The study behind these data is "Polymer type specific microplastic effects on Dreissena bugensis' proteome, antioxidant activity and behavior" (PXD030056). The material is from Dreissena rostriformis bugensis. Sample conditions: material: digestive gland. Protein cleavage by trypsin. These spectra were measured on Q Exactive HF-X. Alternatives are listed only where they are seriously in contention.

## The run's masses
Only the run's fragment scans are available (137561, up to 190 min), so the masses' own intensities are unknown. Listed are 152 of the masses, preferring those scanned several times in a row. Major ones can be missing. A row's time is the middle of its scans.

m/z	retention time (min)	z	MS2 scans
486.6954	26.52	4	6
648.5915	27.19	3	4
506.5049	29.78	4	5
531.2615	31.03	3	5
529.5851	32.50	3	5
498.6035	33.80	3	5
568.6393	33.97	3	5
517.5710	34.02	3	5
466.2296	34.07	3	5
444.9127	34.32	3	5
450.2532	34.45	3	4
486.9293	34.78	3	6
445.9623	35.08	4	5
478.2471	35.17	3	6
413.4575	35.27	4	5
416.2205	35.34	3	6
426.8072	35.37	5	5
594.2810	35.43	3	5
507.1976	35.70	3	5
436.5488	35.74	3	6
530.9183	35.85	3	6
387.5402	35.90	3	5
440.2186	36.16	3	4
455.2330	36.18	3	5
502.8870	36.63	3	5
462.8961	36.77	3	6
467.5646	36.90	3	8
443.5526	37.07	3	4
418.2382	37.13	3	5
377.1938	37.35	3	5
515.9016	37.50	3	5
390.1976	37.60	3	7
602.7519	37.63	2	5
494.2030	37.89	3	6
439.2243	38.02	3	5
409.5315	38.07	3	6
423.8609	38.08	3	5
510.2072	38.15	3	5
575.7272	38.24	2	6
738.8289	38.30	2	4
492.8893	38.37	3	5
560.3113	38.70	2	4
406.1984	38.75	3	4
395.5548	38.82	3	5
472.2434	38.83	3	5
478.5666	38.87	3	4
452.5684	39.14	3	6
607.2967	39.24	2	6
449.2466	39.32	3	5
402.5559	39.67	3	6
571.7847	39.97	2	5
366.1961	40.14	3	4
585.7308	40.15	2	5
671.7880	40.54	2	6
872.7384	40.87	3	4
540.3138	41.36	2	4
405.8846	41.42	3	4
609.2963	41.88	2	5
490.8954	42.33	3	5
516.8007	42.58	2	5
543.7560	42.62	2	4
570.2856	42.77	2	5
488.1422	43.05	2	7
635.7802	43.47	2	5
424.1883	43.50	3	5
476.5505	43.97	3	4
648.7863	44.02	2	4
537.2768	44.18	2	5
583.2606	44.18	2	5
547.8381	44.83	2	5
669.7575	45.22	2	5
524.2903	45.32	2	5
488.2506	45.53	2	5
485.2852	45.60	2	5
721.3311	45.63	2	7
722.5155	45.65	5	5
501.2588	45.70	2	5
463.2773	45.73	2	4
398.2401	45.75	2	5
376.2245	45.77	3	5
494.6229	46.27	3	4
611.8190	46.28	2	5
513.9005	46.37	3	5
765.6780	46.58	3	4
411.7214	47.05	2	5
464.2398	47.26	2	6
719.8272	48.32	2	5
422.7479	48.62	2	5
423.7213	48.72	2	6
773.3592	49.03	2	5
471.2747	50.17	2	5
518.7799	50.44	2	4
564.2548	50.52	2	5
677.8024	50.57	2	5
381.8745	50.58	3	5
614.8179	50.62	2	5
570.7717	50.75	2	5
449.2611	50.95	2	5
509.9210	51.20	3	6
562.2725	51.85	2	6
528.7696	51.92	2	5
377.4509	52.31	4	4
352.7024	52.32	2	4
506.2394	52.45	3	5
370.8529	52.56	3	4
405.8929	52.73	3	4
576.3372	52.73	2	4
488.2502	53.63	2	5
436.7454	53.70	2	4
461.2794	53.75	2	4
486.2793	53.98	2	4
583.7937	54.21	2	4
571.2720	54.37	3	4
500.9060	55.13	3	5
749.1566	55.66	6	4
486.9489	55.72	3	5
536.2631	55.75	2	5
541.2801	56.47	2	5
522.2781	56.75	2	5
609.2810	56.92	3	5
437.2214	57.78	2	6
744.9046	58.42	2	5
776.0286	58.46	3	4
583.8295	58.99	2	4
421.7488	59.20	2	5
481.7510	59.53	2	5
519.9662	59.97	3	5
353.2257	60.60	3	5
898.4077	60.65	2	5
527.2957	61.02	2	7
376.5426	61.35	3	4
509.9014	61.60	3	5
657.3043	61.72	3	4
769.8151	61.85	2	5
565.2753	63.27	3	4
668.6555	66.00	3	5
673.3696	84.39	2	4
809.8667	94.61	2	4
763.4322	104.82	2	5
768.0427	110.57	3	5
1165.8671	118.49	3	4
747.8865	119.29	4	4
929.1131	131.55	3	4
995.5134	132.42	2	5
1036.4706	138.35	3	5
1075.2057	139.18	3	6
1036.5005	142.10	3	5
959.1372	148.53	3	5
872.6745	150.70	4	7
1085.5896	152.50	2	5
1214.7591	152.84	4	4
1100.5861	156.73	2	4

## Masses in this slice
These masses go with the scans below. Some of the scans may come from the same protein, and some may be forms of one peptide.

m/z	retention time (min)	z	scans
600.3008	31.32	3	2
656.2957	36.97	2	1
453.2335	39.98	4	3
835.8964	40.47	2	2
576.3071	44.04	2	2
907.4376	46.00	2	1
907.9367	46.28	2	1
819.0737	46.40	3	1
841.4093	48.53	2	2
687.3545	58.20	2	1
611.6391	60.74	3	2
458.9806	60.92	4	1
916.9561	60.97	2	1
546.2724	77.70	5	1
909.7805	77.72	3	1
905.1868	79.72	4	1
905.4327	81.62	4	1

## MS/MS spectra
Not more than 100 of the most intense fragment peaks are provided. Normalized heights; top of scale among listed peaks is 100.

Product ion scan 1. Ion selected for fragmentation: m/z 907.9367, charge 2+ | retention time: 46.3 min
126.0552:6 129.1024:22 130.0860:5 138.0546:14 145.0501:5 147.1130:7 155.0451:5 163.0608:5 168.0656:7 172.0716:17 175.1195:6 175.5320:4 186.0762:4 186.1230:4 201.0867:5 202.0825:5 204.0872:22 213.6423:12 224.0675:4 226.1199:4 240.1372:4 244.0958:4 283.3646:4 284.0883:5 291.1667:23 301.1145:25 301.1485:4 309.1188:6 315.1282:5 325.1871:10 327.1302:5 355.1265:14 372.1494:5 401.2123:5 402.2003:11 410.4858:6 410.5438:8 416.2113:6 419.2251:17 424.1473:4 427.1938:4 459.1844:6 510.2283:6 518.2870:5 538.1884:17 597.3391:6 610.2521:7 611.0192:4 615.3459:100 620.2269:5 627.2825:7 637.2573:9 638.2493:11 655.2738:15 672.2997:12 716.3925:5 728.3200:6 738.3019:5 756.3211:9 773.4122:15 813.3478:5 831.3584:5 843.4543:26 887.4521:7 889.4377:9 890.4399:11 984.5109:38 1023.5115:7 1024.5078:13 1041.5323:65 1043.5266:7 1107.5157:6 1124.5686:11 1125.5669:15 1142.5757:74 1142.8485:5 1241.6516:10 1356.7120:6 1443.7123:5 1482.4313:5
Top hit: GNEASNVTGPNGTPVQGSK with an M+1 precursor - fairly high; or GNEASN(+0.98)VTGPNGTPVQGSK - very low
Deamidation and a 13C precursor both add about 1 Da.
Source protein: CSD domain-containing protein (DPMN_129478, A0A9D4K0K4, Dreissena polymorpha)
Peaks accounted for, assuming the first:
  129.1024 y1-H2O
  130.0860 y1-NH3
  147.1130 y1
  155.0451 b2-NH3
  172.0716 b2
  201.0867 internal EA
  202.0825 internal SN
  284.0883 b3-NH3
  291.1667 y3
  301.1145 b3
  301.1485 internal SNV
  315.1282 internal NEA
  325.1871 internal PVQ
  355.1265 b4-NH3
  372.1494 b4
  401.2123 y4-H2O
  402.2003 y4-NH3
  419.2251 y4
  459.1844 b5
  518.2870 y5
  597.3391 y6-H2O
  615.3459 y6
  655.2738 b7-NH3
  672.2997 b7
  716.3925 y7
  756.3211 b8-NH3
  773.4122 y8
  887.4521 y9
  984.5109 y10
  1023.5115 y11-H2O
  1024.5078 y11-NH3
  1041.5323 y11
  1124.5686 y12-H2O
  1125.5669 y12-H2O isotope
  1142.5757 y12
  1241.6516 y13

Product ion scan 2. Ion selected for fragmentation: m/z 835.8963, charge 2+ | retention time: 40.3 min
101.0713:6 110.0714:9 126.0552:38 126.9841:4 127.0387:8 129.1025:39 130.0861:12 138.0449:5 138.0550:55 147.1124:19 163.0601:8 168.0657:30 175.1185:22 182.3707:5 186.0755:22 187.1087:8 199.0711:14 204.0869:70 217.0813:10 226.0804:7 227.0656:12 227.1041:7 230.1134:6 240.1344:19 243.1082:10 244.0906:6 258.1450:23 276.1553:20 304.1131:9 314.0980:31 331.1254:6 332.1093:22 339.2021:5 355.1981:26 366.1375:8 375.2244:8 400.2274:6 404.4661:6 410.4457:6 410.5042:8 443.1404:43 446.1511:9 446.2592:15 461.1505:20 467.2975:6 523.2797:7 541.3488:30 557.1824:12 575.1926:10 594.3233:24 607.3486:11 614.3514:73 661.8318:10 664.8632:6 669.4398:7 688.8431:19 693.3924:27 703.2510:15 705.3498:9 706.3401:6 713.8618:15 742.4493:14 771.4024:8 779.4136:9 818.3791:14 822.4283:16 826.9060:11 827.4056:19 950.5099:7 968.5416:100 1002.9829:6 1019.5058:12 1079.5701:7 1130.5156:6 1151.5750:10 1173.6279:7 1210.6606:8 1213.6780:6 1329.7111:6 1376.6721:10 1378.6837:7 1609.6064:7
Top hit: (+42.01)-SDSENQPEKPAAVEK - high
Source protein: CSD domain-containing protein (DPMN_129478, A0A9D4K0K4, Dreissena polymorpha)
Peaks accounted for:
  101.0713 imm(Q)
  129.1025 y1-H2O
  130.0861 y1-NH3
  147.1124 y1
  217.0813 a2
  226.0804 internal EN-H2O
  227.0656 b2-H2O
  227.1041 internal PE
  240.1344 internal PAA
  243.1082 internal NQ
  244.0906 internal EN
  258.1450 y2-H2O
  276.1553 y2
  304.1131 a3
  314.0980 b3-H2O
  331.1254 internal SEN
  332.1093 b3
  339.2021 internal PAAV
  355.1981 internal PEK
  375.2244 y3
  443.1404 b4-H2O
  446.1511 internal DSEN
  446.2592 y4
  461.1505 b4
  557.1824 b5-H2O
  575.1926 b5
  594.3233 internal PEKPAA
  614.3514 y6
  661.8318 y12-NH3++
  703.2510 b6
  705.3498 y13-NH3++
  713.8618 y13++
  742.4493 y7
  968.5416 y9
  1079.5701 y10-NH3

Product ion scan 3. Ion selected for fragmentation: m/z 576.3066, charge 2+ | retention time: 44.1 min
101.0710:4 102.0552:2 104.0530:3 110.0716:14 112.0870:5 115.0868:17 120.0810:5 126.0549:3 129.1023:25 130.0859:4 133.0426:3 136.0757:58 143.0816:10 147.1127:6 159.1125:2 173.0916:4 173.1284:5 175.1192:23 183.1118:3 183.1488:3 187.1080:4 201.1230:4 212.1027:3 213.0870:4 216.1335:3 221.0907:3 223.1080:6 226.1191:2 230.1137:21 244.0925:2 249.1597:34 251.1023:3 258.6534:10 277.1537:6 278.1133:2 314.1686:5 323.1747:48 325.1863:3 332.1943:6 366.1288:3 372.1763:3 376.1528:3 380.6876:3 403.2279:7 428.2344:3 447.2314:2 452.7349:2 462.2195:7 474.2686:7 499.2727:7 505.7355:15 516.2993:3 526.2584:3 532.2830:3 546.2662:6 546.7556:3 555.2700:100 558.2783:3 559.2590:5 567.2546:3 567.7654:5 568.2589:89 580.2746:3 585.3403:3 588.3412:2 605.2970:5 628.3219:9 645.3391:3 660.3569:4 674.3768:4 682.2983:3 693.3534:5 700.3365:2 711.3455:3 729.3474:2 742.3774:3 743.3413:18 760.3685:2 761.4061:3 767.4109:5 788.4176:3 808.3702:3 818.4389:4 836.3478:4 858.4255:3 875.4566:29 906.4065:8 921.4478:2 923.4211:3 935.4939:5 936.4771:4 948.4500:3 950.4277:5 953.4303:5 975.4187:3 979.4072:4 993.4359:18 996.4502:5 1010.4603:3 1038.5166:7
Top hit: IYGGSVTAANAK - high
Source protein: Triosephosphate isomerase (DPMN_130330, A0A9D4H4Y6, Dreissena polymorpha)
Peaks accounted for:
  129.1023 y1-H2O
  130.0859 y1-NH3
  136.0757 imm(Y)
  147.1127 y1
  201.1230 y2-NH3
  249.1597 a2
  277.1537 b2
  278.1133 internal YGG
  332.1943 y3
  403.2279 y4
  474.2686 y5
  558.2783 y6-NH3
  674.3768 y7
  761.4061 y8
  818.4389 y9
  858.4255 y10-NH3
  875.4566 y10
  1038.5166 y11

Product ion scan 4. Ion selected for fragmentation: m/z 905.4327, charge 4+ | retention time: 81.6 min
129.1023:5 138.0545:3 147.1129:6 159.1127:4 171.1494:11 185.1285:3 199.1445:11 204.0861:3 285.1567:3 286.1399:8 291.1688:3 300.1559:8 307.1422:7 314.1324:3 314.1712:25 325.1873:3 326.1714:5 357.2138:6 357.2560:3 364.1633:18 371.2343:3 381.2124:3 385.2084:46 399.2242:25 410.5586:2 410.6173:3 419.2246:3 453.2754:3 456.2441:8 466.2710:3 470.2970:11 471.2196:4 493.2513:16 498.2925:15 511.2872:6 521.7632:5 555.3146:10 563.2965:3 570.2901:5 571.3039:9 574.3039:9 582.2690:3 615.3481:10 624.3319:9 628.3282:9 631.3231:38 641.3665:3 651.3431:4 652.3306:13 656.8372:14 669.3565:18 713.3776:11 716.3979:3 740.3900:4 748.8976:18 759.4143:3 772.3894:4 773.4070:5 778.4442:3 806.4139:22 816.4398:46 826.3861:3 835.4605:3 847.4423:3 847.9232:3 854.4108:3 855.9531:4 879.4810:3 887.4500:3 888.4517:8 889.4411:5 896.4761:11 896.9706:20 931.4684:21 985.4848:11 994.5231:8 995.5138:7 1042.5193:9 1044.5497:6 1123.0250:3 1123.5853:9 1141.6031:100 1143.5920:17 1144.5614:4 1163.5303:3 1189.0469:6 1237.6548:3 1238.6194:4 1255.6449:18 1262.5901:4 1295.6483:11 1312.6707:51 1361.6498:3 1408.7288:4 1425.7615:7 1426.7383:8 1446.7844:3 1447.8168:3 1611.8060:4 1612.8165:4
Top hit: SVGDGEKVEFDVVEGEKGNEASNVTGPN(+0.98)GTPVQGSK - fairly high
Source protein: CSD domain-containing protein (DPMN_129478, A0A9D4K0K4, Dreissena polymorpha)
Peaks accounted for:
  129.1023 y1-H2O
  147.1129 y1
  159.1127 a2
  291.1688 y3
  419.2246 y4
  493.2513 y10++
  521.7632 y11++
  582.2690 b11++
  615.3481 y6
  716.3979 y7
  772.3894 b8
  773.4070 y8
  888.4517 y9
  985.4848 y10
  1042.5193 y11
  1123.0250 b22-H2O++
  1163.5303 b11
  1189.0469 b23++
  1262.5901 b12
  1361.6498 b13

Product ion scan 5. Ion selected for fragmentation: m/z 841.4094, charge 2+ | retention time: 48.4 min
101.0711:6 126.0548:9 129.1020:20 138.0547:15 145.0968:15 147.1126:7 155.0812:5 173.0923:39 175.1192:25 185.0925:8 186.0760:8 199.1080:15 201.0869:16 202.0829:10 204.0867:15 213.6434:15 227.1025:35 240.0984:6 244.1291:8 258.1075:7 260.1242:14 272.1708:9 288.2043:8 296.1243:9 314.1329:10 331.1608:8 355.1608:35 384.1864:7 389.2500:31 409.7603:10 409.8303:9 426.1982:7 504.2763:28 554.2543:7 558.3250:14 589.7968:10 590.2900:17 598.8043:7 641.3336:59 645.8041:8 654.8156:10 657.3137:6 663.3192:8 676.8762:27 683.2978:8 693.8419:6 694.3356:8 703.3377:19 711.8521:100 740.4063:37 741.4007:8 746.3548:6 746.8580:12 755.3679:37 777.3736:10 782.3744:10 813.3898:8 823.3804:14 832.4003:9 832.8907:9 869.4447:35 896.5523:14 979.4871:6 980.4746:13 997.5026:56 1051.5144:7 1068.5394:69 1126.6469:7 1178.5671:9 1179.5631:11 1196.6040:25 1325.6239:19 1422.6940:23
Top hit: TASPEQAQEVHDTLR - high
Source protein: Triosephosphate isomerase (DPMN_130330, A0A9D4H4Y6, Dreissena polymorpha)
Peaks accounted for:
  101.0711 imm(Q)
  145.0968 a2
  155.0812 b2-H2O
  173.0923 b2
  175.1192 y1
  185.0925 internal SP
  199.1080 internal PE-CO
  227.1025 internal PE
  240.0984 internal EQ-H2O
  258.1075 internal EQ
  260.1242 b3
  288.2043 y2
  296.1243 internal SPE-H2O
  314.1329 internal SPE
  355.1608 internal PEQ
  389.2500 y3
  426.1982 internal PEQA
  504.2763 y4
  554.2543 internal PEQAQ
  589.7968 y10-H2O++
  590.2900 y10-NH3++
  598.8043 y10++
  641.3336 y5
  654.8156 y11-NH3++
  663.3192 y11++
  683.2978 internal PEQAQE
  703.3377 y12-NH3++
  711.8521 y12++
  740.4063 y6
  746.3548 y13-H2O++
  746.8580 y13-NH3++
  755.3679 y13++
  782.3744 y14-NH3++
  832.4003 prec-H2O++
  832.8907 prec-NH3++
  869.4447 y7
  979.4871 y8-H2O
  980.4746 y8-NH3
  997.5026 y8
  1051.5144 y9-NH3
  1068.5394 y9
  1179.5631 y10-NH3
  1196.6040 y10
  1422.6940 y12

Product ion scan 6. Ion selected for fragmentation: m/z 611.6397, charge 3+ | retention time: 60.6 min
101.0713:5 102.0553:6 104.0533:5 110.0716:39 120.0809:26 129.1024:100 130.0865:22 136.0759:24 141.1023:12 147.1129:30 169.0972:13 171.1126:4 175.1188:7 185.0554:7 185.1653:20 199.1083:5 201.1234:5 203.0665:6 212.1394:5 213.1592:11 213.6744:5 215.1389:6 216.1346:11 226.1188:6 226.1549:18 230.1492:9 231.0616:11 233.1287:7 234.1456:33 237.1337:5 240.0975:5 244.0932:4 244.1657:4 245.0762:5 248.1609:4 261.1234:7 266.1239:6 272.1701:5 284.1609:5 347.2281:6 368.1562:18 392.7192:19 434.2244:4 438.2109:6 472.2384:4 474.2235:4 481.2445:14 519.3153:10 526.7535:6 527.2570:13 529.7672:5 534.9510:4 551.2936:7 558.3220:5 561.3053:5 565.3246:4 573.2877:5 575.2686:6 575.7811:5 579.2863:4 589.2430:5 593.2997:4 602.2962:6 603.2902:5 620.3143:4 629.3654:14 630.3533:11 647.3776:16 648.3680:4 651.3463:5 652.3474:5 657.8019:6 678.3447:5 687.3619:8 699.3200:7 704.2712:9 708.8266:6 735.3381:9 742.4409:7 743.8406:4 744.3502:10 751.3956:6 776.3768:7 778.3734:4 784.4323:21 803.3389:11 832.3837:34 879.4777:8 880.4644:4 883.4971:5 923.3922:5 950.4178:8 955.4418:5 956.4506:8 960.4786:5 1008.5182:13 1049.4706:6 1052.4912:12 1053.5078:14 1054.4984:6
Top hit: DDTKEDVFVHQTAISK - high
Source protein: CSD domain-containing protein (DPMN_129478, A0A9D4K0K4, Dreissena polymorpha)
Peaks accounted for:
  101.0713 imm(Q)
  102.0553 imm(E)
  110.0716 imm(H)
  120.0809 imm(F)
  129.1024 y1-H2O
  130.0865 y1-NH3
  147.1129 y1
  201.1234 y4-NH3++
  203.0665 a2
  216.1346 y2-H2O
  231.0616 b2
  234.1456 y2
  347.2281 y3
  392.7192 y7++
  438.2109 internal HQTA
  472.2384 internal KEDV
  474.2235 internal DTKE
  519.3153 y5
  534.9510 y14+++
  565.3246 y10++
  589.2430 b5
  629.3654 y6-H2O
  630.3533 y6-NH3
  647.3776 y6
  657.8019 b11++
  678.3447 y12-H2O++
  687.3619 y12++
  699.3200 b12-H2O++
  704.2712 b6
  735.3381 b13-NH3++
  743.8406 b13++
  751.3956 y13++
  784.4323 y7
  803.3389 b7
  883.4971 y8
  950.4178 b8
  1049.4706 b9

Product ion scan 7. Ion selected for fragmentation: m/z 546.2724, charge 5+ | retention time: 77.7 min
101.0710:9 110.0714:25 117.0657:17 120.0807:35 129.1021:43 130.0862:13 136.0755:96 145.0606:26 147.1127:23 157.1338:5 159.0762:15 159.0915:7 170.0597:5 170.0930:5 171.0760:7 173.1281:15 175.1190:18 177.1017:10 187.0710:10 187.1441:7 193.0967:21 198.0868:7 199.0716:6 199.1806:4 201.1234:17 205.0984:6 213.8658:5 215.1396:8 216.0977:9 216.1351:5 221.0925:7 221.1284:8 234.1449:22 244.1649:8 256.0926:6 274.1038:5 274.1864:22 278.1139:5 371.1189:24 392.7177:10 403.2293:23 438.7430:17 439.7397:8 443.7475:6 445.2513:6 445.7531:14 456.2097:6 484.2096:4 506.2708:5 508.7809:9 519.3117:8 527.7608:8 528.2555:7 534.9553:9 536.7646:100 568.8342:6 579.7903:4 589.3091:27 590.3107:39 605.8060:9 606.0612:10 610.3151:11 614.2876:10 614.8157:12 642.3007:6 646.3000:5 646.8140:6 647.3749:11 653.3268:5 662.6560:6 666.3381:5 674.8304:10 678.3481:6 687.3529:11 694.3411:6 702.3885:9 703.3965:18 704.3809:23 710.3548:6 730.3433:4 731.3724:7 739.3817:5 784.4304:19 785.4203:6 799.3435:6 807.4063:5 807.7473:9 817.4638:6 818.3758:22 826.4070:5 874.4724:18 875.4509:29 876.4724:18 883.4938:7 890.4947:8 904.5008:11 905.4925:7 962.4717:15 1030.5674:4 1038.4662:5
Against scan 6, this peptide measures about 894.43 Da heavier. Shared peaks include scan 6's y2, y5, y6, y7, y7++, y8, y12++ and y14+++.
Top hit: SGYGFINRDDTKEDVFVHQTAISK - high
Source protein: CSD domain-containing protein (DPMN_129478, A0A9D4K0K4, Dreissena polymorpha)
Peaks accounted for:
  101.0710 imm(Q)
  110.0714 imm(H)
  117.0657 a2
  120.0807 imm(F)
  129.1021 y1-H2O
  130.0862 y1-NH3
  136.0755 imm(Y)
  145.0606 b2
  147.1127 y1
  201.1234 y4-NH3++
  216.1351 y2-H2O
  234.1449 y2
  278.1139 internal GYG
  392.7177 y7++
  519.3117 y5
  534.9553 y14+++
  647.3749 y6
  678.3481 y12-H2O++
  687.3529 y12++
  694.3411 b18+++
  739.3817 y19+++
  784.4304 y7
  807.4063 y21+++
  807.7473 y21+++ isotope
  883.4938 y8
  1030.5674 y9

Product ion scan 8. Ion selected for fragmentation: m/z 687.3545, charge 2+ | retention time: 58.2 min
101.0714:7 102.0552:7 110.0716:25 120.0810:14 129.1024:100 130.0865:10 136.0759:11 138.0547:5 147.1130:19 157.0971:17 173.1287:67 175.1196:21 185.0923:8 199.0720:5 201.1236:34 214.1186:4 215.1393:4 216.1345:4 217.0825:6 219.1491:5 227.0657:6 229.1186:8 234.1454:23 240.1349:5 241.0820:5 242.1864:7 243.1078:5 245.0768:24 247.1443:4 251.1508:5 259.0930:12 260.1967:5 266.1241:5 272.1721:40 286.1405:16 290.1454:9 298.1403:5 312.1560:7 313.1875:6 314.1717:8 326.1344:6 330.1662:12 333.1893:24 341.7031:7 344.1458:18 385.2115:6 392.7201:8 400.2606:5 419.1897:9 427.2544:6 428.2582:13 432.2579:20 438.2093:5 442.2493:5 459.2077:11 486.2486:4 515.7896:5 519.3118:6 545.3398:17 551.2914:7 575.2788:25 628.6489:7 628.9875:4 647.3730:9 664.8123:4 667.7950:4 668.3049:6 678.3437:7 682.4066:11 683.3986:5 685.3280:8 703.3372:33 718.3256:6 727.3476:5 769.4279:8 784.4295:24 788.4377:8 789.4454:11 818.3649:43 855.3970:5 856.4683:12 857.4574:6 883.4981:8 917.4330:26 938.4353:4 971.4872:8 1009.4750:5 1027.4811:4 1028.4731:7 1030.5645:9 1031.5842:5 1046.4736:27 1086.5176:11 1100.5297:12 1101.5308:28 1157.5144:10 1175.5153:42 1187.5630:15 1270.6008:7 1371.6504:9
Against scan 6, this peptide measures about 459.20 Da lighter. Shared peaks include scan 6's y1, y2, y5, y6, y7, y7++ and y8. Shifted by that mass: scan 6's b7 to 344.1458 (b3 here).
Top hit: EDVFVHQTAISK - high
Source protein: CSD domain-containing protein (DPMN_129478, A0A9D4K0K4, Dreissena polymorpha)
Peaks accounted for:
  101.0714 imm(Q)
  102.0552 a1
  110.0716 imm(H)
  120.0810 imm(F)
  129.1024 y1-H2O
  130.0865 y1-NH3
  147.1130 y1
  216.1345 y2-H2O
  217.0825 a2
  227.0657 b2-H2O
  234.1454 y2
  245.0768 b2
  326.1344 b3-H2O
  344.1458 b3
  392.7201 y7++
  400.2606 y4-H2O
  438.2093 internal HQTA
  442.2493 y8++
  515.7896 y9++
  519.3118 y5
  647.3730 y6
  678.3437 prec-H2O++
  727.3476 b6
  784.4295 y7
  855.3970 b7
  883.4981 y8
  938.4353 b8-H2O
  1009.4750 b9-H2O
  1027.4811 b9
  1030.5645 y9

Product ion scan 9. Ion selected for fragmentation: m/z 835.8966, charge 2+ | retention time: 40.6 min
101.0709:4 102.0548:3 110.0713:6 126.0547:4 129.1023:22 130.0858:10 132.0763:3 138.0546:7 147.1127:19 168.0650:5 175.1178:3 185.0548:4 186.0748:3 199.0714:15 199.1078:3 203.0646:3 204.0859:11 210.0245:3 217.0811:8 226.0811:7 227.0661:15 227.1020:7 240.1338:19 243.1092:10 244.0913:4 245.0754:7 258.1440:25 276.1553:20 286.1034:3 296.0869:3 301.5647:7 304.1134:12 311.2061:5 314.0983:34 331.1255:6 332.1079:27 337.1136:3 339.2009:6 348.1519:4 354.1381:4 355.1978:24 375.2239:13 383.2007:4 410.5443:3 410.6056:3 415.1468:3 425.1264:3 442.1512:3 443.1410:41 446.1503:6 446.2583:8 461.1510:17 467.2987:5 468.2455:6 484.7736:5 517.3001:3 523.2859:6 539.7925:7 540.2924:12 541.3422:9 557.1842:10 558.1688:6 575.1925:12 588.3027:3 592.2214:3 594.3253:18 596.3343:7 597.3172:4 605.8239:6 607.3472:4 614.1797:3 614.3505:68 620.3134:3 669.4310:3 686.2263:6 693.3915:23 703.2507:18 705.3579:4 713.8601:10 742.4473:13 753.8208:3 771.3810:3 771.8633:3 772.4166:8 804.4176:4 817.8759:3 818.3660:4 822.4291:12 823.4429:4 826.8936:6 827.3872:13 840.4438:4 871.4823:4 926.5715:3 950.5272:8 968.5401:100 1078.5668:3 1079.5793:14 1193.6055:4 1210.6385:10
Same precursor as scan 2 and at about the same time. The peaks in common include scan 2's y1, y2, y3, y4, y6, y7, y9 and y13++.
Top hit: (+42.01)-SDSENQPEKPAAVEK - high
Source protein: CSD domain-containing protein (DPMN_129478, A0A9D4K0K4, Dreissena polymorpha)
Peaks accounted for:
  101.0709 imm(Q)
  102.0548 a1
  129.1023 y1-H2O
  130.0858 y1-NH3
  147.1127 y1
  185.0548 internal DS-H2O
  199.1078 internal PE-CO
  203.0646 internal DS
  217.0811 a2
  226.0811 internal EN-H2O
  227.0661 b2-H2O
  227.1020 internal PE
  240.1338 internal PAA
  243.1092 internal NQ
  244.0913 internal EN
  245.0754 b2
  258.1440 y2-H2O
  276.1553 y2
  304.1134 a3
  314.0983 b3-H2O
  331.1255 internal SEN
  332.1079 b3
  339.2009 internal PAAV
  355.1978 internal PEK
  375.2239 y3
  443.1410 b4-H2O
  446.1503 internal DSEN
  446.2583 y4
  461.1510 b4
  468.2455 internal PAAVE
  484.7736 y9++
  517.3001 y5
  523.2859 internal PEKPA
  539.7925 y10-H2O++
  540.2924 y10-NH3++
  557.1842 b5-H2O
  558.1688 b5-NH3
  575.1925 b5
  594.3253 internal PEKPAA
  596.3343 y6-H2O
  597.3172 y6-NH3
  605.8239 y11++
  614.3505 y6
  686.2263 b6-NH3
  703.2507 b6
  713.8601 y13++
  742.4473 y7
  771.3810 y14++
  826.8936 prec-H2O++
  827.3872 prec-NH3++
  871.4823 y8
  950.5272 y9-H2O
  968.5401 y9
  1079.5793 y10-NH3
  1193.6055 y11-NH3
  1210.6385 y11

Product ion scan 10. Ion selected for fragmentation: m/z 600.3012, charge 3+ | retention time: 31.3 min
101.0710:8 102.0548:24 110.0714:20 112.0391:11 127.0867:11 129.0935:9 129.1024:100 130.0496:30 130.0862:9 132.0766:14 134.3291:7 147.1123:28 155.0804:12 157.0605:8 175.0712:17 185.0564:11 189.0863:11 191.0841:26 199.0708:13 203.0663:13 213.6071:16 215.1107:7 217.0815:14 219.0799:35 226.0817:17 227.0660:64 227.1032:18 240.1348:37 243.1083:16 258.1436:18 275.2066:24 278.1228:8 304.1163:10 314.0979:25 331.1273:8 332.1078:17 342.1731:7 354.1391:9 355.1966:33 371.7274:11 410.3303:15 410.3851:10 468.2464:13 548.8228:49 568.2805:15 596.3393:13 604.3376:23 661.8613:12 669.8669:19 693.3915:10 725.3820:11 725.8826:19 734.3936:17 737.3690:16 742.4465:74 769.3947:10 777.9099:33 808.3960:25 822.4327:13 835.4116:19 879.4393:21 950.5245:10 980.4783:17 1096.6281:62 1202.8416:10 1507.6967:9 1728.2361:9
Against scan 9, the neutral mass is about 128.10 Da heavier. Shared peaks include scan 9's b3 and y1. Shifted by that mass, divided by the ion's charge: that scan's y6 to 742.4465 (y7 here), y9 to 1096.6281 (y10 here), y9++ to 548.8228 (y10++ here), y11++ to 669.8669 (y12++ here), y13++ to 777.9099 (y14++ here).
Top hit: (+42.01)-SDSENQPEKPAAVEKK - high
Source protein: CSD domain-containing protein (DPMN_129478, A0A9D4K0K4, Dreissena polymorpha)
Peaks accounted for:
  101.0710 imm(Q)
  102.0548 a1
  129.1024 y1-H2O
  130.0496 b1
  130.0862 y1-NH3
  147.1123 y1
  175.0712 internal DS-CO
  185.0564 internal DS-H2O
  203.0663 internal DS
  217.0815 a2
  227.0660 b2-H2O
  227.1032 internal PE
  240.1348 internal PAA
  243.1083 internal NQ
  258.1436 internal EK
  275.2066 y2
  304.1163 a3
  314.0979 b3-H2O
  332.1078 b3
  355.1966 internal PEK
  371.7274 y7++
  468.2464 internal PAAVE
  548.8228 y10++
  596.3393 internal PAAVEK
  604.3376 y11-NH3++
  669.8669 y12++
  725.3820 y13-H2O++
  725.8826 y13-NH3++
  734.3936 y13++
  742.4465 y7
  769.3947 y14-NH3++
  777.9099 y14++
  835.4116 y15++
  1096.6281 y10

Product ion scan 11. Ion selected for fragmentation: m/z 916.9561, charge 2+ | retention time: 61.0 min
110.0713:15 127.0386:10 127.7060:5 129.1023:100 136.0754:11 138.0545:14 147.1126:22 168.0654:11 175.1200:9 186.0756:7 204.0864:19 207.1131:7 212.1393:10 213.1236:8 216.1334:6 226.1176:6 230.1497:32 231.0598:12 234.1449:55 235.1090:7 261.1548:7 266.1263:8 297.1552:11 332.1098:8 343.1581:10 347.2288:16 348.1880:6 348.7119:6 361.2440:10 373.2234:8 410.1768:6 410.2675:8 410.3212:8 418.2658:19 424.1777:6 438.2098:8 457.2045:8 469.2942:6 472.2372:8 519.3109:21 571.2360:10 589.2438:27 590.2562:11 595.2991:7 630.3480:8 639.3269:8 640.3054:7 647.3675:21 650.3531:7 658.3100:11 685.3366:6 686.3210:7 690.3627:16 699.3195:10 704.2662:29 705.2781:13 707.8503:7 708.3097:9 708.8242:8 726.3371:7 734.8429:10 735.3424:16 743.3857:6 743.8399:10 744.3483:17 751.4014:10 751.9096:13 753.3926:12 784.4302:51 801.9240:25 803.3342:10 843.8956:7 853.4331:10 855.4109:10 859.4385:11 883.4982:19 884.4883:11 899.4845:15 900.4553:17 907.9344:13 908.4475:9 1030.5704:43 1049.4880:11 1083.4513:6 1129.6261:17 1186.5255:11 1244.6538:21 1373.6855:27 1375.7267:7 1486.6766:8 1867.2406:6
The same neutral mass as scan 6, in a different charge state and at about the same time. The peaks in common include that scan's y1, y2, y3, y5, y6, y7, y8 and y13++.
Top hit: DDTKEDVFVHQTAISK - high
Source protein: CSD domain-containing protein (DPMN_129478, A0A9D4K0K4, Dreissena polymorpha)
Peaks accounted for:
  110.0713 imm(H)
  129.1023 y1-H2O
  147.1126 y1
  212.1393 internal TK-H2O
  216.1334 y2-H2O
  230.1497 internal TK
  231.0598 b2
  234.1449 y2
  332.1098 b3
  347.2288 y3
  418.2658 y4
  438.2098 internal HQTA
  472.2372 internal KEDV
  519.3109 y5
  571.2360 b5-H2O
  589.2438 b5
  630.3480 y6-NH3
  647.3675 y6
  699.3195 b12-H2O++
  704.2662 b6
  734.8429 b13-H2O++
  735.3424 b13-NH3++
  743.8399 b13++
  744.3483 b13++ isotope
  751.4014 y13++
  751.9096 y13++ isotope
  784.4302 y7
  801.9240 y14++
  803.3342 b7
  843.8956 b15++
  859.4385 y15++
  883.4982 y8
  907.9344 prec-H2O++
  908.4475 prec-NH3++
  1030.5704 y9
  1049.4880 b9
  1129.6261 y10
  1186.5255 b10
  1244.6538 y11
  1373.6855 y12
  1486.6766 b13

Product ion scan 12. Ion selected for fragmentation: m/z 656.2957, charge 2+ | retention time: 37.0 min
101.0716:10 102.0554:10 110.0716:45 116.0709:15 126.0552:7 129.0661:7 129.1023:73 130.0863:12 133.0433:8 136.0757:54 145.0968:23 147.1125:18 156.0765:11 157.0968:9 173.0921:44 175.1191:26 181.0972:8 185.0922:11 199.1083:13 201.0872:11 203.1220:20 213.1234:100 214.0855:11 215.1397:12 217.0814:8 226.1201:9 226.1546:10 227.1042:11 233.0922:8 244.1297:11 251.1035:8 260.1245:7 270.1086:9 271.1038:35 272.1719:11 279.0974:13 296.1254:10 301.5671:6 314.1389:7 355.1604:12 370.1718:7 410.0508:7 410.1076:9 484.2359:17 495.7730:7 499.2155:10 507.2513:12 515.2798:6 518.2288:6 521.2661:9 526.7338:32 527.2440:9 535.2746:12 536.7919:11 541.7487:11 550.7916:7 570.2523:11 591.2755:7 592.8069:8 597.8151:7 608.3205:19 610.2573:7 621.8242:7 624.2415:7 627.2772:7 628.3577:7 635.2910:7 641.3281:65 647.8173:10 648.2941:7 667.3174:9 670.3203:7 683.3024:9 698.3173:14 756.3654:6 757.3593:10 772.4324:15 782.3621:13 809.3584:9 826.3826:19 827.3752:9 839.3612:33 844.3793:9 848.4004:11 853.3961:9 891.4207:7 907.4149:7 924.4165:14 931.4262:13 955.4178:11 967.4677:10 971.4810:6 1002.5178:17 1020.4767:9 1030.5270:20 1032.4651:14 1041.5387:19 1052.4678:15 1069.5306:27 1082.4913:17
Relative to scan 5, the neutral mass is about 370.23 Da lighter. The peaks in common include scan 5's b2 and b3. Shifted by that mass: that scan's y5 to 271.1038 (y2 here), y6 to 370.1718 (y3 here), y7 to 499.2155 (y4 here), y8 to 627.2772 (y5 here), y9 to 698.3173 (y6 here).
Top hit: TASPEQAQEVHD - high
Source protein: Triosephosphate isomerase (DPMN_130330, A0A9D4H4Y6, Dreissena polymorpha)
Peaks accounted for:
  101.0716 imm(Q)
  102.0554 imm(E)
  110.0716 imm(H)
  145.0968 a2
  173.0921 b2
  260.1245 b3
  271.1038 y2
  355.1604 internal PEQ
  370.1718 y3
  499.2155 y4
  518.2288 y9-NH3++
  526.7338 y9++
  570.2523 y10++
  627.2772 y5
  683.3024 internal PEQAQE
  698.3173 y6
  924.4165 b9-H2O
  955.4178 y8
  1052.4678 y9

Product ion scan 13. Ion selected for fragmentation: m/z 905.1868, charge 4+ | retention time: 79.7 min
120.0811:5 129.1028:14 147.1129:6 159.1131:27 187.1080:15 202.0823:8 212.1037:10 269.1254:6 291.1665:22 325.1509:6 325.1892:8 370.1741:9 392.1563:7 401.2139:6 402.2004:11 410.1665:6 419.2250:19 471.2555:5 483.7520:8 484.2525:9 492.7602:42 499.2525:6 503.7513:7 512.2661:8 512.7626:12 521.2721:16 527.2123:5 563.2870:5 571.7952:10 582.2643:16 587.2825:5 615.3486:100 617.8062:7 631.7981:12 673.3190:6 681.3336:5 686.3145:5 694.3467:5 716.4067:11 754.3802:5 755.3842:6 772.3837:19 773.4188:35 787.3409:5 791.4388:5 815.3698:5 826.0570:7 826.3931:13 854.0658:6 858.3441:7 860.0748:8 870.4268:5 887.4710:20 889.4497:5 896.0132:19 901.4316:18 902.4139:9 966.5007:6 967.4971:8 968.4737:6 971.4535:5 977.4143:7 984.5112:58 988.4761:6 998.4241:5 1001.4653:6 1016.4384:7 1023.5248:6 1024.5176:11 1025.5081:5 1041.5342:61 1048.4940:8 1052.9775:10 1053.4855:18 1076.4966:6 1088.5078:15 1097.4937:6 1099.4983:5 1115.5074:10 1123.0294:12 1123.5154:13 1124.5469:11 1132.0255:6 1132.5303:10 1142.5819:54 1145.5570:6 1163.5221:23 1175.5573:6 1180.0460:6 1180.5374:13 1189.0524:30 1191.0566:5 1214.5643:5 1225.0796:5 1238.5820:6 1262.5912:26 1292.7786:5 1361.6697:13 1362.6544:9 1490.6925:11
Relative to scan 4, this peptide measures about 0.98 Da lighter. Recurring here: scan 4's b12, b13, b23++, y1, y3, y4, y6 and y8. Shifted by that mass, divided by the ion's charge: scan 4's y9 to 887.4710, y10 to 984.5112, y10++ to 492.7602, y11 to 1041.5342, y11++ to 521.2721.
Top hit: SVGDGEKVEFDVVEGEKGNEASNVTGPNGTPVQGSK - high
Source protein: CSD domain-containing protein (DPMN_129478, A0A9D4K0K4, Dreissena polymorpha)
Peaks accounted for:
  120.0811 imm(F)
  129.1028 y1-H2O
  147.1129 y1
  159.1131 a2
  187.1080 b2
  202.0823 internal SN
  212.1037 internal PN
  269.1254 internal GPN
  291.1665 y3
  325.1892 internal PVQ
  370.1741 internal TGPN
  401.2139 y4-H2O
  402.2004 y4-NH3
  419.2250 y4
  483.7520 y10-H2O++
  484.2525 y10-NH3++
  492.7602 y10++
  512.2661 y11-H2O++
  512.7626 y11-NH3++
  521.2721 y11++
  527.2123 b6-H2O
  563.2870 y12-NH3++
  571.7952 y12++
  582.2643 b11++
  615.3486 y6
  631.7981 b12++
  673.3190 b7
  681.3336 b13++
  754.3802 b8-H2O
  772.3837 b8
  773.4188 y8
  826.0570 b24+++
  826.3931 b24+++ isotope
  870.4268 y9-NH3
  887.4710 y9
  901.4316 b9
  966.5007 y10-H2O
  967.4971 y10-NH3
  984.5112 y10
  988.4761 b19++
  1023.5248 y11-H2O
  1024.5176 y11-NH3
  1041.5342 y11
  1048.4940 b10
  1052.9775 b20++
  1053.4855 b20++ isotope
  1088.5078 b21++
  1123.0294 b22-H2O++
  1123.5154 b22-NH3++
  1132.0255 b22++
  1132.5303 b22++ isotope
  1142.5819 y12
  1163.5221 b11
  1180.0460 b23-H2O++
  1180.5374 b23-NH3++
  1189.0524 b23++
  1238.5820 b24++
  1262.5912 b12
  1361.6697 b13
  1490.6925 b14

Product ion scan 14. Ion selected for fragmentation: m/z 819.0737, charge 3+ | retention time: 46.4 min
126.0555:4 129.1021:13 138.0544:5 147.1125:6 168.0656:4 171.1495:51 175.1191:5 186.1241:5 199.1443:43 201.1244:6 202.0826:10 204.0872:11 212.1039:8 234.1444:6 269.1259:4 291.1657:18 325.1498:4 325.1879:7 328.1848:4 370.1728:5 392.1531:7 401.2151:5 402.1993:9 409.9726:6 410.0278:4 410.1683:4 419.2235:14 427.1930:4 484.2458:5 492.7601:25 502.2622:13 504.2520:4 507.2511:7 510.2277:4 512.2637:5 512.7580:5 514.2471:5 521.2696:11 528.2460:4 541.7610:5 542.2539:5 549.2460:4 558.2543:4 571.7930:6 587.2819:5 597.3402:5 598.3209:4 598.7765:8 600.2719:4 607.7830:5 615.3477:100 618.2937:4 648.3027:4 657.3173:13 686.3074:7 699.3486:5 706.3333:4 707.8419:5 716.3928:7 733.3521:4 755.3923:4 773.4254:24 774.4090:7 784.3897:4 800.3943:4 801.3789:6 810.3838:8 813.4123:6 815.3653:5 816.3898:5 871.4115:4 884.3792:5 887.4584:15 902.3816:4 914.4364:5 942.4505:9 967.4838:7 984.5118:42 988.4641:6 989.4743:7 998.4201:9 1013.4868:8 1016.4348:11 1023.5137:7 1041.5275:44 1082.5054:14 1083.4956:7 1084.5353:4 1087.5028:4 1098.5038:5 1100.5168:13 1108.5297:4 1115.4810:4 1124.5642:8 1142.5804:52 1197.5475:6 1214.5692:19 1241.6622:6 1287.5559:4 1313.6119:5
Against scan 13, this peptide measures about 1162.52 Da lighter. Shared peaks include scan 13's y8, y9, y10, y10++, y11, y11++, y12 and y12++. Moved by the same mass, divided by the ion's charge: that scan's b13 to 199.1443 (b2 here), b21++ to 507.2511 (b10++ here), b23++ to 607.7830 (b12++ here), b24++ to 657.3173 (b13++ here).
Top hit: VVEGEKGNEASNVTGPNGTPVQGSK - high
Source protein: CSD domain-containing protein (DPMN_129478, A0A9D4K0K4, Dreissena polymorpha)
Peaks accounted for:
  129.1021 y1-H2O
  147.1125 y1
  171.1495 a2
  186.1241 internal KG
  199.1443 b2
  201.1244 internal VT
  202.0826 internal SN
  212.1039 internal PN
  234.1444 y2
  269.1259 internal GPN
  291.1657 y3
  325.1879 internal PVQ
  328.1848 b3
  370.1728 internal TGPN
  401.2151 y4-H2O
  402.1993 y4-NH3
  419.2235 y4
  484.2458 y10-NH3++
  492.7601 y10++
  507.2511 b10++
  512.2637 y11-H2O++
  512.7580 y11-NH3++
  514.2471 b5
  521.2696 y11++
  541.7610 b11-H2O++
  542.2539 b11-NH3++
  571.7930 y12++
  597.3402 y6-H2O
  598.3209 y6-NH3
  598.7765 b12-H2O++
  607.7830 b12++
  615.3477 y6
  648.3027 b13-H2O++
  657.3173 b13++
  707.8419 b14++
  716.3928 y7
  755.3923 y8-H2O
  773.4254 y8
  813.4123 b8
  887.4584 y9
  942.4505 b9
  967.4838 y10-NH3
  984.5118 y10
  1013.4868 b10
  1023.5137 y11-H2O
  1041.5275 y11
  1082.5054 b11-H2O
  1083.4956 b11-NH3
  1100.5168 b11
  1124.5642 y12-H2O
  1142.5804 y12
  1197.5475 b12-NH3
  1214.5692 b12
  1241.6622 y13
  1313.6119 b13

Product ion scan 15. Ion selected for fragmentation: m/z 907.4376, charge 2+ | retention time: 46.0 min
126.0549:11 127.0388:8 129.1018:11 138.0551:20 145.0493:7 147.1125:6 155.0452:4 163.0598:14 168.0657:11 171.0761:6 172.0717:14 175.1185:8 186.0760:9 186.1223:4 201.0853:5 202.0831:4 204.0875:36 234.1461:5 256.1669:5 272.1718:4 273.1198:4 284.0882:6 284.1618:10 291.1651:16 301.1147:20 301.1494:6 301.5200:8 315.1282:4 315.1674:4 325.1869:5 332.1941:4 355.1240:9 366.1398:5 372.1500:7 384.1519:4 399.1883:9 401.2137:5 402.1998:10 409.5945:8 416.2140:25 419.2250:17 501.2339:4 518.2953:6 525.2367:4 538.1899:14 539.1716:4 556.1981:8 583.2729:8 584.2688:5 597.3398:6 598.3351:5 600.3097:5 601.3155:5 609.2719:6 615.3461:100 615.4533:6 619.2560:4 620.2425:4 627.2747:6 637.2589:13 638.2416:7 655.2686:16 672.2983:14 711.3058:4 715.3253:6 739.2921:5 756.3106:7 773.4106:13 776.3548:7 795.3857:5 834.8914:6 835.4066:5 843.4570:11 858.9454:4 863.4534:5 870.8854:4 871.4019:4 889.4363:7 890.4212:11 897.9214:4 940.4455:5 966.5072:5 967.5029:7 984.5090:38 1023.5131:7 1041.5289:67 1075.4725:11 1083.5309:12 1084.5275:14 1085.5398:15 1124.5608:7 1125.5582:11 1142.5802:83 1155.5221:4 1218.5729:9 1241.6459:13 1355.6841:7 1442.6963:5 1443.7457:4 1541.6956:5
Compared with scan 14, this peptide measures about 641.34 Da lighter. The peaks in common include scan 14's y3, y4, y6, y8, y10, y11, y12 and y13. Moved by the same mass: scan 14's b8 to 172.0717 (b2 here), b9 to 301.1147 (b3 here), b10 to 372.1500 (b4 here).
Top hit: GNEASNVTGPNGTPVQGSK - high
Source protein: CSD domain-containing protein (DPMN_129478, A0A9D4K0K4, Dreissena polymorpha)
Peaks accounted for:
  129.1018 y1-H2O
  147.1125 y1
  155.0452 b2-NH3
  172.0717 b2
  201.0853 internal EA
  202.0831 internal SN
  234.1461 y2
  273.1198 a3
  284.0882 b3-NH3
  291.1651 y3
  301.1147 b3
  301.1494 internal SNV
  315.1282 internal NEA
  315.1674 internal NVT
  325.1869 internal PVQ
  355.1240 b4-NH3
  372.1500 b4
  401.2137 y4-H2O
  402.1998 y4-NH3
  419.2250 y4
  518.2953 y5
  556.1981 b6-NH3
  597.3398 y6-H2O
  615.3461 y6
  655.2686 b7-NH3
  672.2983 b7
  756.3106 b8-NH3
  773.4106 y8
  966.5072 y10-H2O
  984.5090 y10
  1023.5131 y11-H2O
  1041.5289 y11
  1124.5608 y12-H2O
  1125.5582 y12-NH3
  1142.5802 y12
  1241.6459 y13
  1355.6841 y14

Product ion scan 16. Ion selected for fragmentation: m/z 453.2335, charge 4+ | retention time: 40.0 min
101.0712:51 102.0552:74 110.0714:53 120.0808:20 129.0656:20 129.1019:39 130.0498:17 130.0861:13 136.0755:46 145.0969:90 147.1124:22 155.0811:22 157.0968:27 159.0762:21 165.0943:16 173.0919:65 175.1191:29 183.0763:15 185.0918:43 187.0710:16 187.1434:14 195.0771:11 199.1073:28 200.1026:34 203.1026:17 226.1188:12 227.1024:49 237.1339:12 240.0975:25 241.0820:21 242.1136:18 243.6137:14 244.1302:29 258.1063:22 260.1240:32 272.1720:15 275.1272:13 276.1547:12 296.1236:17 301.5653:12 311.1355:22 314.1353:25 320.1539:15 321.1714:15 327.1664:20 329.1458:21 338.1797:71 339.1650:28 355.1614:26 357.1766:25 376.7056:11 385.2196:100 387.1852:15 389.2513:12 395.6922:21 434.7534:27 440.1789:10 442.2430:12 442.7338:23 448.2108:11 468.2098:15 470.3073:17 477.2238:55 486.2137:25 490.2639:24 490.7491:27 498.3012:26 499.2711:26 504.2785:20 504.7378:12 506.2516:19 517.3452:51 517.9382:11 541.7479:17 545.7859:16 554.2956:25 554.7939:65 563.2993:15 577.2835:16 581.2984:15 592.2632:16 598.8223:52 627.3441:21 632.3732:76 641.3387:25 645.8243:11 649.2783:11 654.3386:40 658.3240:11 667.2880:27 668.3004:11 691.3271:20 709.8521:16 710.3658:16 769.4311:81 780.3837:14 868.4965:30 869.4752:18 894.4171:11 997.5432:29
Against scan 5, the neutral mass is about 128.10 Da heavier. The peaks in common include scan 5's b2 and b3. Moved by the same mass: that scan's y3 to 517.3452 (y4 here), y4 to 632.3732 (y5 here), y5 to 769.4311 (y6 here), y6 to 868.4965 (y7 here), y7 to 997.5432 (y8 here).
Top hit: TASPEQAQEVHDTLRK - high
Source protein: Triosephosphate isomerase (DPMN_130330, A0A9D4H4Y6, Dreissena polymorpha)
Peaks accounted for:
  101.0712 imm(Q)
  102.0552 imm(E)
  110.0714 imm(H)
  129.1019 y1-H2O
  130.0861 y1-NH3
  145.0969 a2
  147.1124 y1
  155.0811 b2-H2O
  157.0968 internal SP-CO
  159.0762 internal AS
  173.0919 b2
  185.0918 internal SP
  199.1073 internal PE-CO
  200.1026 internal QA
  227.1024 internal PE
  237.1339 internal VH
  240.0975 internal EQ-H2O
  242.1136 b3-H2O
  258.1063 internal EQ
  260.1240 b3
  296.1236 internal SPE-H2O
  311.1355 internal EQA-H2O
  314.1353 internal SPE
  329.1458 internal EQA
  339.1650 b4-H2O
  355.1614 internal PEQ
  357.1766 b4
  376.7056 y6-NH3++
  385.2196 y6++
  434.7534 y7++
  468.2098 b5-H2O
  486.2137 b5
  490.2639 y8-H2O++
  499.2711 y8++
  517.3452 y4
  554.2956 y9-H2O++
  554.7939 y9-NH3++
  563.2993 y9++
  598.8223 y10++
  632.3732 y5
  654.3386 y11-NH3++
  769.4311 y6
  868.4965 y7
  997.5432 y8
Probable co-eluting peptide: HHQTYINNLNATEEK (4+), giving b2 275.1272, y2 276.1547, y5 577.2835, y6 691.3271, b6 780.3837, b7 894.4171

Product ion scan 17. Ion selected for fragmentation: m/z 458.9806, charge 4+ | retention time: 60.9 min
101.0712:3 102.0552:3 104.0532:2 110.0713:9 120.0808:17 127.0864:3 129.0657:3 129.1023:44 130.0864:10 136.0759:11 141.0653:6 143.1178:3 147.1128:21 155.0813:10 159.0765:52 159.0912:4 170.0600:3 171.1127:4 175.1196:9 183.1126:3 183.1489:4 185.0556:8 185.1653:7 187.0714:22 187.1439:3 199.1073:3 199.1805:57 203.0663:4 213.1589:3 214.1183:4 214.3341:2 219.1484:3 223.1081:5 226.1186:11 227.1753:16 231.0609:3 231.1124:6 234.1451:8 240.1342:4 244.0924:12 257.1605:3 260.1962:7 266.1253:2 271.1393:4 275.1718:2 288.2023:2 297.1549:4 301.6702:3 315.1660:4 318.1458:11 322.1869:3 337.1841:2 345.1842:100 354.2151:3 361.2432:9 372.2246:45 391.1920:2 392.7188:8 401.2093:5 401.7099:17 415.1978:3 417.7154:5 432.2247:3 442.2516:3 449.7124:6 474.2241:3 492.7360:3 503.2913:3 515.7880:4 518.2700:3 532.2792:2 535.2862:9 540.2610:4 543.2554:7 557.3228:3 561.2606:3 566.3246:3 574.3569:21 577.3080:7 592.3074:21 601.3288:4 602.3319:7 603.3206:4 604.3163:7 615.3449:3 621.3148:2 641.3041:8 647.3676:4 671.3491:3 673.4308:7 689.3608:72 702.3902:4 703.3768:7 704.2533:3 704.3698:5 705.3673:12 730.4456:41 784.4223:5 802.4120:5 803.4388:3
The same neutral mass as scan 6, at another charge and at about the same time. The peaks in common include that scan's b2, y1, y2, y6, y7 and y7++.
Top hit: DDTKEDVFVHQTAISK - fairly high
Source protein: CSD domain-containing protein (DPMN_129478, A0A9D4K0K4, Dreissena polymorpha)
Peaks accounted for:
  101.0712 imm(Q)
  102.0552 imm(E)
  110.0713 imm(H)
  120.0808 imm(F)
  129.1023 y1-H2O
  130.0864 y1-NH3
  147.1128 y1
  203.0663 a2
  231.0609 b2
  234.1451 y2
  392.7188 y7++
  442.2516 y8++
  515.7880 y9++
  647.3676 y6
  784.4223 y7

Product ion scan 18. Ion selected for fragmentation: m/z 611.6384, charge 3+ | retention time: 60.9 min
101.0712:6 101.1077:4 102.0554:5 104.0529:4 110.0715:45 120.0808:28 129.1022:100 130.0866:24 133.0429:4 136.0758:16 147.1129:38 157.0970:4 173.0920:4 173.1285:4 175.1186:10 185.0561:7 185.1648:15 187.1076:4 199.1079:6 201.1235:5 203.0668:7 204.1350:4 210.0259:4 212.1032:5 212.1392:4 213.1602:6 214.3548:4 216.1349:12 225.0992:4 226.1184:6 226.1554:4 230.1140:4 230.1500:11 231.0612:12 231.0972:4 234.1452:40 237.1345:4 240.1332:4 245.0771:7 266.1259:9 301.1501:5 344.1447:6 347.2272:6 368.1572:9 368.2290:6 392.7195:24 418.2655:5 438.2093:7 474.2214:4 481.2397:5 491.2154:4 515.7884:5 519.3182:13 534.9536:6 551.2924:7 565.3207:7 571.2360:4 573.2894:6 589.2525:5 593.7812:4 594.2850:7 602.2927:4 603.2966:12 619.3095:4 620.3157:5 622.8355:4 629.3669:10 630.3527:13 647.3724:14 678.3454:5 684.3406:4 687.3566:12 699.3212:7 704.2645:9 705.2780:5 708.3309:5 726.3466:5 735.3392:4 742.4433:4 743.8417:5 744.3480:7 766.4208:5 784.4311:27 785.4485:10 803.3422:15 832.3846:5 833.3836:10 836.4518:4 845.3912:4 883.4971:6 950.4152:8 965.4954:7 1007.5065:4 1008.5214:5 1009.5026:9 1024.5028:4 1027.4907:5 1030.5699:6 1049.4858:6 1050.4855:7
The same neutral mass as scan 17, at another charge and at about the same time. The peaks in common include that scan's b2, y1, y2, y6, y7, y7++ and y9++.
Top hit: DDTKEDVFVHQTAISK - high
Source protein: CSD domain-containing protein (DPMN_129478, A0A9D4K0K4, Dreissena polymorpha)
Peaks accounted for:
  101.0712 imm(Q)
  101.1077 imm(K)
  102.0554 imm(E)
  110.0715 imm(H)
  120.0808 imm(F)
  129.1022 y1-H2O
  130.0866 y1-NH3
  147.1129 y1
  173.0920 internal TA
  201.1235 y4-NH3++
  203.0668 a2
  212.1032 internal QT-H2O
  212.1392 internal TK-H2O
  216.1349 y2-H2O
  230.1140 internal QT
  230.1500 internal TK
  231.0612 b2
  234.1452 y2
  237.1345 internal VH
  245.0771 internal ED
  266.1259 internal HQ
  301.1501 internal QTA
  344.1447 internal EDV
  347.2272 y3
  392.7195 y7++
  418.2655 y4
  438.2093 internal HQTA
  474.2214 internal DTKE
  491.2154 internal EDVF
  515.7884 y9++
  519.3182 y5
  534.9536 y14+++
  565.3207 y10++
  571.2360 b5-H2O
  589.2525 b5
  622.8355 y11++
  629.3669 y6-H2O
  630.3527 y6-NH3
  647.3724 y6
  678.3454 y12-H2O++
  687.3566 y12++
  699.3212 b12-H2O++
  708.3309 b12++
  735.3392 b13-NH3++
  743.8417 b13++
  744.3480 b13++ isotope
  766.4208 y7-H2O
  784.4311 y7
  803.3422 b7
  883.4971 y8
  950.4152 b8
  1030.5699 y9
  1049.4858 b9
  1050.4855 b9 isotope

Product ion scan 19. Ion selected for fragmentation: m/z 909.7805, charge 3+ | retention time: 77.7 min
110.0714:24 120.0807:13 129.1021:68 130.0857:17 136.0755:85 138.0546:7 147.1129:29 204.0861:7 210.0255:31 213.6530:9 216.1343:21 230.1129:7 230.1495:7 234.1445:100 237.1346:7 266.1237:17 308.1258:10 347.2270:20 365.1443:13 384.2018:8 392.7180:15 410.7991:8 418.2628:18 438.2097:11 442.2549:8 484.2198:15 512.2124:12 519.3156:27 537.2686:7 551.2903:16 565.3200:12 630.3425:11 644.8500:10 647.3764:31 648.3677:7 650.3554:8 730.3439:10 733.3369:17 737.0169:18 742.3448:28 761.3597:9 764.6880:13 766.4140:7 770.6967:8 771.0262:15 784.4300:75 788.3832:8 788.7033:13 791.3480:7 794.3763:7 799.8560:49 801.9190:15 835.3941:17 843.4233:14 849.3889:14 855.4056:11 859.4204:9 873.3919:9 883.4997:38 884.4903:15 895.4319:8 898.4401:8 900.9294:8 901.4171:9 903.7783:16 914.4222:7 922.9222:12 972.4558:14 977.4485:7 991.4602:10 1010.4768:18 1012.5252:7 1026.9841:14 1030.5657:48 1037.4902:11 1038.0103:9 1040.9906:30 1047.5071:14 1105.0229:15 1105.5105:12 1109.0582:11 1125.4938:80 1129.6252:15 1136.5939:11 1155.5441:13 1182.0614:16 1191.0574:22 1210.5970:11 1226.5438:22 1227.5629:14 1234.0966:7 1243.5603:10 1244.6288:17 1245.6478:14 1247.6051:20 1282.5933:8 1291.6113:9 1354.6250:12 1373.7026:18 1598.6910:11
Same neutral mass as scan 7, at another charge and at about the same time. The peaks in common include scan 7's y1, y2, y5, y6, y7, y7++, y8 and y9.
Top hit: SGYGFINRDDTKEDVFVHQTAISK - high
Source protein: CSD domain-containing protein (DPMN_129478, A0A9D4K0K4, Dreissena polymorpha)
Peaks accounted for:
  110.0714 imm(H)
  120.0807 imm(F)
  129.1021 y1-H2O
  130.0857 y1-NH3
  136.0755 imm(Y)
  147.1129 y1
  216.1343 y2-H2O
  230.1129 internal QT
  230.1495 internal TK
  234.1445 y2
  237.1346 internal VH
  266.1237 internal HQ
  308.1258 b3
  347.2270 y3
  365.1443 b4
  384.2018 y7-NH3++
  392.7180 y7++
  418.2628 y4
  438.2097 internal HQTA
  442.2549 y8++
  484.2198 a5
  512.2124 b5
  519.3156 y5
  565.3200 y10++
  630.3425 y6-NH3
  647.3764 y6
  733.3369 b13-H2O++
  742.3448 b13++
  766.4140 y7-H2O
  784.4300 y7
  791.3480 b14-NH3++
  799.8560 b14++
  801.9190 y14++
  849.3889 b15++
  883.4997 y8
  895.4319 b8
  903.7783 prec-H2O+++
  914.4222 b16-NH3++
  922.9222 b16++
  972.4558 b17++
  1010.4768 b9
  1030.5657 y9
  1040.9906 b18++
  1105.0229 b19++
  1125.4938 b10
  1129.6252 y10
  1155.5441 b20++
  1182.0614 b21-H2O++
  1191.0574 b21++
  1210.5970 y21++
  1226.5438 b11
  1247.6051 b22++
  1282.5933 b23-NH3++
  1354.6250 b12
  1373.7026 y12
  1598.6910 b14

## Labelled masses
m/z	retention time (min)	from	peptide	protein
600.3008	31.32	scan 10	(+42.01)-SDSENQPEKPAAVEKK	CSD domain-containing protein (A0A9D4K0K4)
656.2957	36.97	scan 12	TASPEQAQEVHD	Triosephosphate isomerase (A0A9D4H4Y6)
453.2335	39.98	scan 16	TASPEQAQEVHDTLRK	Triosephosphate isomerase (A0A9D4H4Y6)
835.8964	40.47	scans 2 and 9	(+42.01)-SDSENQPEKPAAVEK	CSD domain-containing protein (A0A9D4K0K4)
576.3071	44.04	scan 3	IYGGSVTAANAK	Triosephosphate isomerase (A0A9D4H4Y6)
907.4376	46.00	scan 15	GNEASNVTGPNGTPVQGSK	CSD domain-containing protein (A0A9D4K0K4)
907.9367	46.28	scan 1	GNEASNVTGPNGTPVQGSK with an M+1 precursor	CSD domain-containing protein (A0A9D4K0K4)
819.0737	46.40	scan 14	VVEGEKGNEASNVTGPNGTPVQGSK	CSD domain-containing protein (A0A9D4K0K4)
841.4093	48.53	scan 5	TASPEQAQEVHDTLR	Triosephosphate isomerase (A0A9D4H4Y6)
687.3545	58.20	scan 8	EDVFVHQTAISK	CSD domain-containing protein (A0A9D4K0K4)
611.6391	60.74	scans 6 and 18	DDTKEDVFVHQTAISK	CSD domain-containing protein (A0A9D4K0K4)
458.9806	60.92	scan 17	DDTKEDVFVHQTAISK	CSD domain-containing protein (A0A9D4K0K4)
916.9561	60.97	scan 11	DDTKEDVFVHQTAISK	CSD domain-containing protein (A0A9D4K0K4)
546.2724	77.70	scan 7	SGYGFINRDDTKEDVFVHQTAISK	CSD domain-containing protein (A0A9D4K0K4)
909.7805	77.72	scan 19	SGYGFINRDDTKEDVFVHQTAISK	CSD domain-containing protein (A0A9D4K0K4)
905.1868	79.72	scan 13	SVGDGEKVEFDVVEGEKGNEASNVTGPNGTPVQGSK	CSD domain-containing protein (A0A9D4K0K4)
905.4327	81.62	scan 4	SVGDGEKVEFDVVEGEKGNEASNVTGPN(+0.98)GTPVQGSK	CSD domain-containing protein (A0A9D4K0K4)

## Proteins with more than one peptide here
- Scans 1, 2, 4, 6, 7, 8, 9, 10, 11, 13, 14, 15, 17, 18 and 19: 8 peptides of CSD domain-containing protein (DPMN_129478, A0A9D4K0K4, Dreissena polymorpha). These scans cover residues 2-17, 34-57 and 66-101 of its 280 residues.
- Scans 3, 5, 12 and 16: 4 peptides of Triosephosphate isomerase (DPMN_130330, A0A9D4H4Y6, Dreissena polymorpha). These scans cover residues 178-193 and 210-221 of its 251 residues.